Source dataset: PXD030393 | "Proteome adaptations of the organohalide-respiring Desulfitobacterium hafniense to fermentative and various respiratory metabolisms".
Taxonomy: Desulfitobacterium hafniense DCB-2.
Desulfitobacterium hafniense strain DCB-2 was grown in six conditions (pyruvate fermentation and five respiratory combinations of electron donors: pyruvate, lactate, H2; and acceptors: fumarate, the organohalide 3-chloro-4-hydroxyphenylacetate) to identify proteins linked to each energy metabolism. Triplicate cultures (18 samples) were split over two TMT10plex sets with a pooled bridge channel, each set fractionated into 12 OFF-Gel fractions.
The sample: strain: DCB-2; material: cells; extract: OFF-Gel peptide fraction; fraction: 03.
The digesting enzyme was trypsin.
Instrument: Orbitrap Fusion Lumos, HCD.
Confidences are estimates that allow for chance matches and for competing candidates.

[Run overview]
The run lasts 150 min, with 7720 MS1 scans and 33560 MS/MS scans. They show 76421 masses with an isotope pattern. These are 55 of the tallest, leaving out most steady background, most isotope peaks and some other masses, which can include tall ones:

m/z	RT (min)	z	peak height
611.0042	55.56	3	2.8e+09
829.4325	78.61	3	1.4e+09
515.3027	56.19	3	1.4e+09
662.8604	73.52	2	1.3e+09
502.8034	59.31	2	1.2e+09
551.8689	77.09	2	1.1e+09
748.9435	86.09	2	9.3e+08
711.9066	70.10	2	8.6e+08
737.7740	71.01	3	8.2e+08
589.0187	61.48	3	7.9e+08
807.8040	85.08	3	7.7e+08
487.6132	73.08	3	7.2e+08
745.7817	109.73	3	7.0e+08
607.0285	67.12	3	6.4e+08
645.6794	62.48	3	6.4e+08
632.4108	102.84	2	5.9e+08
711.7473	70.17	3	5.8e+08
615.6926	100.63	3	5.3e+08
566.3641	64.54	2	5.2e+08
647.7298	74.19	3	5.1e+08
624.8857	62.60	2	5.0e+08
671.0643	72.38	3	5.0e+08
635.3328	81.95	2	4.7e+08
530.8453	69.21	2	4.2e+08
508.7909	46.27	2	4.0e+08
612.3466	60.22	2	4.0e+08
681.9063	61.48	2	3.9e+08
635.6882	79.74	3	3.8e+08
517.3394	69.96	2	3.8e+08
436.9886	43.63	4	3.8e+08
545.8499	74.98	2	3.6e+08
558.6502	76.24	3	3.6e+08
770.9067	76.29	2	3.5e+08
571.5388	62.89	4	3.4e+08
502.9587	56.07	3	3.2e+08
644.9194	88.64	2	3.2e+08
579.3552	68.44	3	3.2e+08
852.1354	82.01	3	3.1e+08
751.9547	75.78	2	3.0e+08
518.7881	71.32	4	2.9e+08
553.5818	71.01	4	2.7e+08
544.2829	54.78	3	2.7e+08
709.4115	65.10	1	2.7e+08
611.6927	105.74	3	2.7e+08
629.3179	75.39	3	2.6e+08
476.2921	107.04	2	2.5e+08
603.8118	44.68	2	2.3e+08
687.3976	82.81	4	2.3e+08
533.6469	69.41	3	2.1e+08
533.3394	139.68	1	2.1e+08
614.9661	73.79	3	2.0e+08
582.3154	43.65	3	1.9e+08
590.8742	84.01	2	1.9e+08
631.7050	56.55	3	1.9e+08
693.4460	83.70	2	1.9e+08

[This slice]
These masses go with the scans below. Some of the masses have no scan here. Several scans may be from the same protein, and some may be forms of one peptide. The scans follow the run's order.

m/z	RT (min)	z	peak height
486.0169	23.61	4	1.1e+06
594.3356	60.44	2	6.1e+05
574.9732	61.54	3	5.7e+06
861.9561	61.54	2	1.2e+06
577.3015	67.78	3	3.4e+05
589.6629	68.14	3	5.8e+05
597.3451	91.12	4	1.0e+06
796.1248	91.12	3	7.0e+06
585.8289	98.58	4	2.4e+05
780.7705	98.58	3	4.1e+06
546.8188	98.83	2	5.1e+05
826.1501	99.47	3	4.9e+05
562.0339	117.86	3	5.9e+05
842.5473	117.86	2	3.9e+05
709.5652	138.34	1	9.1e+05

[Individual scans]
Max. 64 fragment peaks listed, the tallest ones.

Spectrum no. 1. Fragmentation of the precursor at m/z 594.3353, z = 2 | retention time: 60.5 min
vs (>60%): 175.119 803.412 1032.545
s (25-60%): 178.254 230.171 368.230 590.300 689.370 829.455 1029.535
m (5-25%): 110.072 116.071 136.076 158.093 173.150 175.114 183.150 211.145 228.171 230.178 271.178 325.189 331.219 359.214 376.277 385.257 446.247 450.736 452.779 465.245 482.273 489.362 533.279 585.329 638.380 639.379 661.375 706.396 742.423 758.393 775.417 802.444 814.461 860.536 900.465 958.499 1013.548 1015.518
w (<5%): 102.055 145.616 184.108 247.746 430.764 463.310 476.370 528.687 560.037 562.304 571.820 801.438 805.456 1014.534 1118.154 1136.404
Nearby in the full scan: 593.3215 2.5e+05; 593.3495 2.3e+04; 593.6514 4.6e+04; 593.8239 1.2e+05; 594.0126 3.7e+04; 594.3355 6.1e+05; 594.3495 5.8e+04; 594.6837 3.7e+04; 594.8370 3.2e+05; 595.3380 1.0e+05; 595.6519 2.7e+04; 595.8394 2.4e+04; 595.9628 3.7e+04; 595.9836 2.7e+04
Possible identities:
1. [+229.1629]-ESSGVNPLR: firm
Matched peaks: 175.119: y1 +R, 385.257: y3 +PL, 742.423: y7, 829.455: y8 +S, 359.214: b1 +[+229.1629]-E, 446.247: b2 +S, 533.279: b3 +S, 590.300: b4 +G, 689.370: b5 +V, 803.412: b6 +N, 900.465: b7 +P, 1013.548: b8 +L, 158.093: y1-NH3, 271.178: y2-NH3, 368.230: y3-NH3, 482.273: y4-NH3, 331.219: a1, 562.304: a4, 661.375: a5, 775.417: a6, 585.329: precursor-H2O 2+, 183.150: int. PL-CO, 211.145: int. PL, 325.189: int. NPL, 102.055: imm(E), 230.171: intact tag

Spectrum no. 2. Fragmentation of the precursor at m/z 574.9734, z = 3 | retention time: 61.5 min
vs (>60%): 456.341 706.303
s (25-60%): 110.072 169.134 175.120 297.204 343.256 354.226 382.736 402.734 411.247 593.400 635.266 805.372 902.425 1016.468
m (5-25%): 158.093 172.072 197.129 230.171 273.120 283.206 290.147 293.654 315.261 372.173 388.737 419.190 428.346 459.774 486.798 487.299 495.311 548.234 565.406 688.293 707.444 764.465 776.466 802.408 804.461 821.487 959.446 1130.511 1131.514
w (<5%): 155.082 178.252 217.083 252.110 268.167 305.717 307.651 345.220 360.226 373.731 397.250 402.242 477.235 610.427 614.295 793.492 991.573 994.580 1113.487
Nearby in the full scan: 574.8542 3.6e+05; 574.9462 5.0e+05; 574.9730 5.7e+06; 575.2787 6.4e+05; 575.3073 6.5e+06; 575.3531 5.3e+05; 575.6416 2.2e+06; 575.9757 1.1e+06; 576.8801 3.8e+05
Possible identities:
1. [+229.1629]-ILHNGGPVASEEDR: firm
Matched peaks: 175.120: y1 +R, 290.147: y2 +D, 419.190: y3 +E, 548.234: y4 +E, 635.266: y5 +S, 706.303: y6 +A, 805.372: y7 +V, 902.425: y8 +P, 959.446: y9 +G, 1016.468: y10 +G, 1130.511: y11 +N, 343.256: b1 +[+229.1629]-I, 456.341: b2 +L, 593.400: b3 +H, 297.204: b3 2+, 707.444: b4 +N, 354.226: b4 2+, 764.465: b5 +G, 382.736: b5 2+, 821.487: b6 +G, 411.247: b6 2+, 459.774: b7 2+ +P, 158.093: y1-NH3, 273.120: y2-NH3, 688.293: y6-H2O, 1113.487: y11-NH3, 345.220: b4-H2O 2+, 373.731: b5-H2O 2+, 804.461: b6-NH3, 402.242: b6-H2O 2+, 402.734: b6-NH3 2+, 315.261: a1, 428.346: a2, 565.406: a3, 793.492: a6, 155.082: int. GP, 169.134: int. PV-CO, 172.072: int. NG, 197.129: int. PV, 217.083: int. SE, 252.110: int. HN, 268.167: int. PVA, 110.072: imm(H), 230.171: intact tag, 1131.514: y11 iso1

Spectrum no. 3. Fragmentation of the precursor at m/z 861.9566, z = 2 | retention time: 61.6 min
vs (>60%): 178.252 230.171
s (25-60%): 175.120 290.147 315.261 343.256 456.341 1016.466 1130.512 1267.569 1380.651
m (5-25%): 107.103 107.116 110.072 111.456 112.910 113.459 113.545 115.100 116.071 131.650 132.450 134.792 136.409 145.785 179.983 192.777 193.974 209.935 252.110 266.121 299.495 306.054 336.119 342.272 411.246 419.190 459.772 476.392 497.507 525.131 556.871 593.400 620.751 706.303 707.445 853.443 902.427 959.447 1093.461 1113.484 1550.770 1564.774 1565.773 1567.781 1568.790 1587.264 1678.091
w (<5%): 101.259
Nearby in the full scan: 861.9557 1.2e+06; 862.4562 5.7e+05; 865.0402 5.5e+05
Same neutral mass as scan 2, at another charge and at about the same time. Recurring here: scan 2's y1, y2, y3, y6, y8, y9, y10 and y11.
Possible identities:
1. [+229.1629]-ILHNGGPVASEEDR: firm
Matched peaks: 175.120: y1 +R, 290.147: y2 +D, 419.190: y3 +E, 706.303: y6 +ASE, 902.427: y8 +PV, 959.447: y9 +G, 1016.466: y10 +G, 1130.512: y11 +N, 1267.569: y12 +H, 1380.651: y13 +L, 343.256: b1 +[+229.1629]-I, 456.341: b2 +L, 593.400: b3 +H, 707.445: b4 +N, 459.772: b7 2+ +GGP, 1113.484: y11-NH3, 315.261: a1, 853.443: precursor-NH3 2+, 252.110: int. HN, 110.072: imm(H), 230.171: intact tag

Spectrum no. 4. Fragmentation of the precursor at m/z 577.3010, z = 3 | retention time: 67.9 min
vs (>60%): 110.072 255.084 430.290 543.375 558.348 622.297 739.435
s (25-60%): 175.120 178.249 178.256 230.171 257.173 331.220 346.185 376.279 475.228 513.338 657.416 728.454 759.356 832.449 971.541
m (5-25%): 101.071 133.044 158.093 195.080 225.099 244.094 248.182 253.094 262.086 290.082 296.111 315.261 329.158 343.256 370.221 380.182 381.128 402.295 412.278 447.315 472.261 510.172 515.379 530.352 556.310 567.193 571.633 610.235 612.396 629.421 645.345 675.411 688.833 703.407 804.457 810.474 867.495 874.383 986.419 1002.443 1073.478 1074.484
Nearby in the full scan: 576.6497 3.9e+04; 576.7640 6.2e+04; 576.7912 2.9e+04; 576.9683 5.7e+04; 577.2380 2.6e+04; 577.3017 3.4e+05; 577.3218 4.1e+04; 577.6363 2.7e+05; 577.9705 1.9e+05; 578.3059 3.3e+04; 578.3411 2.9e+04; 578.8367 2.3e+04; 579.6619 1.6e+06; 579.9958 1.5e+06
Possible identities:
1. [+229.1629]-LSQVAQDHFENGR: firm
Matched peaks: 175.120: y1 +R, 346.185: y3 +NG, 475.228: y4 +E, 622.297: y5 +F, 759.356: y6 +H, 380.182: y6 2+, 874.383: y7 +D, 1002.443: y8 +Q, 1073.478: y9 +A, 343.256: b1 +[+229.1629]-L, 430.290: b2 +S, 558.348: b3 +Q, 657.416: b4 +V, 728.454: b5 +A, 971.541: b7 +QD, 158.093: y1-NH3, 329.158: y3-NH3, 412.278: b2-H2O, 315.261: a1, 402.295: a2, 530.352: a3, 629.421: a4, 225.099: int. DH-CO, 244.094: int. QD, 253.094: int. DH, 101.071: imm(Q), 110.072: imm(H), 230.171: intact tag, 1074.484: y9 iso1

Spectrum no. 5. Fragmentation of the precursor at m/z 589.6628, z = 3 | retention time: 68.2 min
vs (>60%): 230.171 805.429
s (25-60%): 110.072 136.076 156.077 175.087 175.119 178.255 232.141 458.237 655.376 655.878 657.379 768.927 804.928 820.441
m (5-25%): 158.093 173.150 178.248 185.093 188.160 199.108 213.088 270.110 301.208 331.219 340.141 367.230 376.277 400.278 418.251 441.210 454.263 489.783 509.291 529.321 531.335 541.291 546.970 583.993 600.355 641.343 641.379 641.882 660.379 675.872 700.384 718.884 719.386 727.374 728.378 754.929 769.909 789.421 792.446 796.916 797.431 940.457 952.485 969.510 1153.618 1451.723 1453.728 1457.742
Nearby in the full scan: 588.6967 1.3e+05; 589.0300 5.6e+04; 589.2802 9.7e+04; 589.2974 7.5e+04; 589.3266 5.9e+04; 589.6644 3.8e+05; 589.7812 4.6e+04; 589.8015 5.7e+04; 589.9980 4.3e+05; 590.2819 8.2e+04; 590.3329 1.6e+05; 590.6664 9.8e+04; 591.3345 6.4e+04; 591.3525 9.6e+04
Possible identities:
1. [+229.1629]-TSLEEYK[+229.1629]PQ[+0.9840]GR: firm
Matched peaks: 175.119: y1 +R, 232.141: y2 +G, 458.237: y4 +PQ[+0.9840], 489.783: y6 2+ +YK[+229.1629], 718.884: y10 2+, 331.219: b1 +[+229.1629]-T, 418.251: b2 +S, 531.335: b3 +L, 660.379: b4 +E, 789.421: b5 +E, 952.485: b6 +Y, 655.376: b7 2+ +K[+229.1629], 158.093: y1-NH3, 441.210: y4-NH3, 583.993: precursor-NH3 3+, 641.379: int. K[+229.1629]PQ[+0.9840]G, 136.076: imm(Y), 230.171: intact tag, 655.878: b7 2+ iso1, 719.386: y10 2+ iso1

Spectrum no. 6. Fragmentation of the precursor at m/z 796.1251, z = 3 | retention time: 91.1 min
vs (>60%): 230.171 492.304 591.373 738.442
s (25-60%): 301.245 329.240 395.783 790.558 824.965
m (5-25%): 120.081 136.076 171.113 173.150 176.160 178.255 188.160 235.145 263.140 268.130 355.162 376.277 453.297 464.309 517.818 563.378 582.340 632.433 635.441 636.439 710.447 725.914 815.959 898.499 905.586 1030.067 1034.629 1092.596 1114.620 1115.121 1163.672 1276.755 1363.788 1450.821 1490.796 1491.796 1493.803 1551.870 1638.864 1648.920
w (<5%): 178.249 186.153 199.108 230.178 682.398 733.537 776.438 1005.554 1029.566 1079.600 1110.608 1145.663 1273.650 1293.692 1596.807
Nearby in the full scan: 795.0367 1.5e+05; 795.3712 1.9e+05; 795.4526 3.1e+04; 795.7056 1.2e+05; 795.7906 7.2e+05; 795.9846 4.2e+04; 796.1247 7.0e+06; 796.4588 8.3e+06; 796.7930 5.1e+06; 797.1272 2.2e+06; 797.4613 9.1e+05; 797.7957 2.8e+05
Possible identities:
1. [+229.1629]-VYVFPTSSIEEDGK[+229.1629]K[+229.1629]: firm
Matched peaks: 376.277: y1 +K[+229.1629], 733.537: y2 +K[+229.1629], 790.558: y3 +G, 395.783: y3 2+, 905.586: y4 +D, 453.297: y4 2+, 1034.629: y5 +E, 517.818: y5 2+, 1163.672: y6 +E, 582.340: y6 2+, 1276.755: y7 +I, 1363.788: y8 +S, 682.398: y8 2+, 1450.821: y9 +S, 725.914: y9 2+, 1551.870: y10 +T, 776.438: y10 2+, 1648.920: y11 +P, 824.965: y11 2+, 898.499: y12 2+ +F, 1029.566: y14 2+ +YV, 329.240: b1 +[+229.1629]-V, 492.304: b2 +Y, 591.373: b3 +V, 738.442: b4 +F, 1110.608: b8, 1596.807: b12, 1145.663: y6-H2O, 815.959: y11-H2O 2+, 1092.596: b8-H2O, 301.245: a1, 464.309: a2, 563.378: a3, 710.447: a4, 171.113: int. PT-CO, 199.108: int. PT, 235.145: int. YV-CO, 263.140: int. YV, 120.081: imm(F), 136.076: imm(Y), 230.171: intact tag, 1030.067: y14 2+ iso1

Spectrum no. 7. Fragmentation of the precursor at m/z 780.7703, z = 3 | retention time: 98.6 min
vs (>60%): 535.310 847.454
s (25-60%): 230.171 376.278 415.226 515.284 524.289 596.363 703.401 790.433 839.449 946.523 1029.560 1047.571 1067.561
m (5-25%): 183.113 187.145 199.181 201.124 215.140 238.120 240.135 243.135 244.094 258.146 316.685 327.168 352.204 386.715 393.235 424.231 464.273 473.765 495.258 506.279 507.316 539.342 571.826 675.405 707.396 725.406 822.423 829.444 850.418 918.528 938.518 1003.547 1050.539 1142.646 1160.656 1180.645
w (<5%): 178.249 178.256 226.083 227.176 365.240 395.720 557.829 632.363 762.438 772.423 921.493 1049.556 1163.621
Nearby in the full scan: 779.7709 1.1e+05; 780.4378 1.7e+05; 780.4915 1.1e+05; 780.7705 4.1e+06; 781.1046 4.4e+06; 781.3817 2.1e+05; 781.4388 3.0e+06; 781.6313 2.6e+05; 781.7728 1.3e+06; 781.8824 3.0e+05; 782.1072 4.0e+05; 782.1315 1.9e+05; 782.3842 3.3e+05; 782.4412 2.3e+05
Possible identities:
1. [+229.1629]-YAAPASGVTLIEVNEGYK[+229.1629]: firm
Matched peaks: 376.278: y1 +K[+229.1629], 539.342: y2 +Y, 596.363: y3 +G, 725.406: y4 +E, 839.449: y5 +N, 938.518: y6 +V, 1067.561: y7 +E, 1180.645: y8 +I, 393.235: b1 +[+229.1629]-Y, 464.273: b2 +A, 535.310: b3 +A, 632.363: b4 +P, 703.401: b5 +A, 790.433: b6 +S, 847.454: b7 +G, 946.523: b8 +V, 1047.571: b9 +T, 1160.656: b10 +L, 707.396: y4-H2O, 822.423: y5-NH3, 921.493: y6-NH3, 1049.556: y7-H2O, 1050.539: y7-NH3, 1163.621: y8-NH3, 772.423: b6-H2O, 829.444: b7-H2O, 1029.560: b9-H2O, 1142.646: b10-H2O, 365.240: a1, 507.316: a3, 675.405: a5, 762.438: a6, 918.528: a8, 183.113: int. VT-H2O, 187.145: int. TL-CO, 199.181: int. LI-CO, 201.124: int. VT, 215.140: int. TL, 226.083: int. NE-H2O, 227.176: int. LI, 240.135: int. AAP, 243.135: int. IE, 244.094: int. NE, 258.146: int. GVT, 327.168: int. APAS, 230.171: intact tag

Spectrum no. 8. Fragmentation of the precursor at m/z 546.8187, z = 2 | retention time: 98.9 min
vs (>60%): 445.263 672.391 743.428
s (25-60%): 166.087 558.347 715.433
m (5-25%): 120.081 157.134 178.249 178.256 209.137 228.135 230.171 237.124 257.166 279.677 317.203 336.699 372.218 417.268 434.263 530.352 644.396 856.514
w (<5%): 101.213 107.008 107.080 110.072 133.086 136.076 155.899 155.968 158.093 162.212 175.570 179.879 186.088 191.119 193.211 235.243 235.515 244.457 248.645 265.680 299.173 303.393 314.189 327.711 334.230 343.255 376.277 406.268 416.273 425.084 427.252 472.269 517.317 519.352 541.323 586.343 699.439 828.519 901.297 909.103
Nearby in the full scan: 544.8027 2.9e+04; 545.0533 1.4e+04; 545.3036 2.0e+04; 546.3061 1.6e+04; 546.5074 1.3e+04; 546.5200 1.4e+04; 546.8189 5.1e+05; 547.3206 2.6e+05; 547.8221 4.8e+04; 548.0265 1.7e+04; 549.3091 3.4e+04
Possible identities:
1. [+229.1629]-SQINAIAF: firm
Matched peaks: 166.087: y1 +F, 237.124: y2 +A, 317.203: b1 +[+229.1629]-S, 445.263: b2 +Q, 558.347: b3 +I, 672.391: b4 +N, 743.428: b5 +A, 856.514: b6 +I, 427.252: b2-H2O, 541.323: b3-NH3, 417.268: a2, 530.352: a3, 644.396: a4, 715.433: a5, 828.519: a6, 158.093: int. NA-CO, 186.088: int. NA, 228.135: int. IN, 299.173: int. INA, 120.081: imm(F), 230.171: intact tag

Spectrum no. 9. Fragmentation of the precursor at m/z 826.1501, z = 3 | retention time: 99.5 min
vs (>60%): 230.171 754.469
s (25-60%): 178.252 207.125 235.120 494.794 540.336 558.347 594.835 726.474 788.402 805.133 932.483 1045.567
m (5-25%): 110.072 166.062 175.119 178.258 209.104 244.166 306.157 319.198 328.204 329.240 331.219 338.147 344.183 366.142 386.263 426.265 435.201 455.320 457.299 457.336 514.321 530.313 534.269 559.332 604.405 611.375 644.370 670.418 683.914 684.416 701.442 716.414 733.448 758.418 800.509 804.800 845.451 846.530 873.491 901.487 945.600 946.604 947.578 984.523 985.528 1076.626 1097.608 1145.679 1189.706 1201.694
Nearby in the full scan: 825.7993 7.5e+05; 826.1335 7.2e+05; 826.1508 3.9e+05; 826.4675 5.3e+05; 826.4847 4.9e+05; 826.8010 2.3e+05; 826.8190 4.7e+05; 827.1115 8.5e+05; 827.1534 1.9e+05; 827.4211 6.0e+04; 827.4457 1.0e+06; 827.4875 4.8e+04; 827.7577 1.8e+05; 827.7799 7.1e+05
Possible identities:
1. [+229.1629]-VGATPVPHAEVLEFVK[+100.0160]PK[+229.1629]: good
Matched peaks: 701.442: y3 +K[+100.0160]PK[+229.1629], 800.509: y4 +V, 947.578: y5 +F, 1076.626: y6 +E, 1189.706: y7 +L, 329.240: b1 +[+229.1629]-V, 386.263: b2 +G, 457.299: b3 +A, 558.347: b4 +T, 754.469: b6 +PV, 494.794: b8 2+ +PH, 530.313: b9 2+ +A, 594.835: b10 2+ +E, 644.370: b11 2+ +V, 455.320: y2-H2O, 684.416: y3-NH3, 540.336: b4-H2O, 726.474: a6, 306.157: int. PHA, 338.147: int. HAE, 435.201: int. PHAE, 534.269: int. PHAEV, 110.072: imm(H), 230.171: intact tag

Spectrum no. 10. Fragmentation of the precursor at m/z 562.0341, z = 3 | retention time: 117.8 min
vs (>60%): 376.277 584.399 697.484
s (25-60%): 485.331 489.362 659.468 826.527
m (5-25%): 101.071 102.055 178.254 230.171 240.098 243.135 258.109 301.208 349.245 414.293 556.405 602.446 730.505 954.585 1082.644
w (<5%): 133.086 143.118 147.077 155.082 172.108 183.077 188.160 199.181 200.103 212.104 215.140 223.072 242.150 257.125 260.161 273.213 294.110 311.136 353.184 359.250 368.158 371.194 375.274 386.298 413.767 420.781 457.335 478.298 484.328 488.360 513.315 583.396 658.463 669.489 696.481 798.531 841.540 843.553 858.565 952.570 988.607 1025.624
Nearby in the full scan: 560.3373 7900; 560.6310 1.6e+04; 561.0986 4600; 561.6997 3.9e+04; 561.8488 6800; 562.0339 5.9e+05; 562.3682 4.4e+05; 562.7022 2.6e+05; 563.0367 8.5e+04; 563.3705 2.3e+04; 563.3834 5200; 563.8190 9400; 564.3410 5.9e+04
Possible identities:
1. [+229.1629]-ALAVLEQAGLIK[+229.1629]: firm
Matched peaks: 376.277: y1 +K[+229.1629], 489.362: y2 +I, 602.446: y3 +L, 659.468: y4 +G, 730.505: y5 +A, 858.565: y6 +Q, 301.208: b1 +[+229.1629]-A, 414.293: b2 +L, 485.331: b3 +A, 584.399: b4 +V, 697.484: b5 +L, 826.527: b6 +E, 954.585: b7 +Q, 1025.624: b8 +A, 1082.644: b9 +G, 359.250: y1-NH3, 841.540: y6-NH3, 273.213: a1, 386.298: a2, 457.335: a3, 556.405: a4, 669.489: a5, 798.531: a6, 172.108: int. QA-CO, 200.103: int. QA, 215.140: int. LE-CO, 240.098: int. EQ-H2O, 242.150: int. AGL, 243.135: int. LE, 257.125: int. QAG, 258.109: int. EQ, 353.184: int. LEQ-H2O, 371.194: int. LEQ, 101.071: imm(Q), 102.055: imm(E), 230.171: intact tag

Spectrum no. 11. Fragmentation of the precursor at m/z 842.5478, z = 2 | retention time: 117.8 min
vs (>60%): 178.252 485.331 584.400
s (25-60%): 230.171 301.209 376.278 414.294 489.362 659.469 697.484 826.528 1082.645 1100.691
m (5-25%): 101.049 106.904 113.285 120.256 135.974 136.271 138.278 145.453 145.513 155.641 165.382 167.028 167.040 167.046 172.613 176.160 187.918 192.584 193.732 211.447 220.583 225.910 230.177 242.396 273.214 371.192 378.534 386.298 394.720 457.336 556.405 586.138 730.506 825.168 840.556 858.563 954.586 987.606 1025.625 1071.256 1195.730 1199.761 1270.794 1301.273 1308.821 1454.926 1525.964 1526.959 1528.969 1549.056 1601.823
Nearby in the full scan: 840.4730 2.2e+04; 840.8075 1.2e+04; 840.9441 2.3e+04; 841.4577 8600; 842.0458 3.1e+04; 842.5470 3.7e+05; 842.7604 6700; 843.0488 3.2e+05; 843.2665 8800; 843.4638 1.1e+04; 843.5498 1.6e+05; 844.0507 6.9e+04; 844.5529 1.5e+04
Same neutral mass as scan 10, at another charge and at about the same time. The peaks in common include that scan's b7, b8, b9, y1, y2, y4, y5 and y6.
Possible identities:
1. [+229.1629]-ALAVLEQAGLIK[+229.1629]: firm
Matched peaks: 376.278: y1 +K[+229.1629], 489.362: y2 +I, 659.469: y4 +GL, 730.506: y5 +A, 858.563: y6 +Q, 987.606: y7 +E, 1100.691: y8 +L, 1199.761: y9 +V, 1270.794: y10 +A, 301.209: b1 +[+229.1629]-A, 414.294: b2 +L, 485.331: b3 +A, 584.400: b4 +V, 697.484: b5 +L, 826.528: b6 +E, 954.586: b7 +Q, 1025.625: b8 +A, 1082.645: b9 +G, 1195.730: b10 +L, 1308.821: b11 +I, 273.214: a1, 386.298: a2, 457.336: a3, 556.405: a4, 371.192: int. LEQ, 230.171: intact tag

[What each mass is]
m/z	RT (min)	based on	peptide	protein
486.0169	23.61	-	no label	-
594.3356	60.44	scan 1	[+229.1629]-ESSGVNPLR	Formate dehydrogenase, alpha subunit (B8FNS9)
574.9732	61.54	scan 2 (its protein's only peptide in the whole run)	[+229.1629]-ILHNGGPVASEEDR	PF06940 domain protein (B8FVA7) (rests on one peptide)
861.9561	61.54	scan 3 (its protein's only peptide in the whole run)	[+229.1629]-ILHNGGPVASEEDR	PF06940 domain protein (B8FVA7) (rests on one peptide)
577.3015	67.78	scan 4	[+229.1629]-LSQVAQDHFENGR	Cytoplasmic chaperone TorD family protein (B8FXT7)
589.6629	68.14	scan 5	[+229.1629]-TSLEEYK[+229.1629]PQ[+0.9840]GR	DNA topoisomerase (ATP-hydrolyzing) (B8FW91)
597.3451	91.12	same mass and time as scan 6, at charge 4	[+229.1629]-VYVFPTSSIEEDGK[+229.1629]K[+229.1629]	HipA-like C-terminal domain-containing protein (B8G0K5)
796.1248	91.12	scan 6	[+229.1629]-VYVFPTSSIEEDGK[+229.1629]K[+229.1629]	HipA-like C-terminal domain-containing protein (B8G0K5)
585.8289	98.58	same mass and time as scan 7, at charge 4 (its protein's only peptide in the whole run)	[+229.1629]-YAAPASGVTLIEVNEGYK[+229.1629]	scpB (rests on one peptide)
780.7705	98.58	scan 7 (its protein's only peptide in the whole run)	[+229.1629]-YAAPASGVTLIEVNEGYK[+229.1629]	scpB (rests on one peptide)
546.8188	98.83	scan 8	[+229.1629]-SQINAIAF	DNA topoisomerase (ATP-hydrolyzing) (B8FW91)
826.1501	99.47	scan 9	[+229.1629]-VGATPVPHAEVLEFVK[+100.0160]PK[+229.1629]	Lipoprotein (B8FP12)
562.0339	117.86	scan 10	[+229.1629]-ALAVLEQAGLIK[+229.1629]	Lipoprotein (B8FP12)
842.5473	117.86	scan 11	[+229.1629]-ALAVLEQAGLIK[+229.1629]	Lipoprotein (B8FP12)
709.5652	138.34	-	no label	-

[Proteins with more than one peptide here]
- Scans 5 and 8: 2 peptides of DNA topoisomerase (ATP-hydrolyzing) (Dhaf_2677, B8FW91). These scans cover residues 528-535 and 724-734 of its 808 residues.
- Scans 9, 10 and 11: 2 peptides of Lipoprotein (Dhaf_1485, B8FP12). These scans cover residues 47-64 and 155-166 of its 281 residues.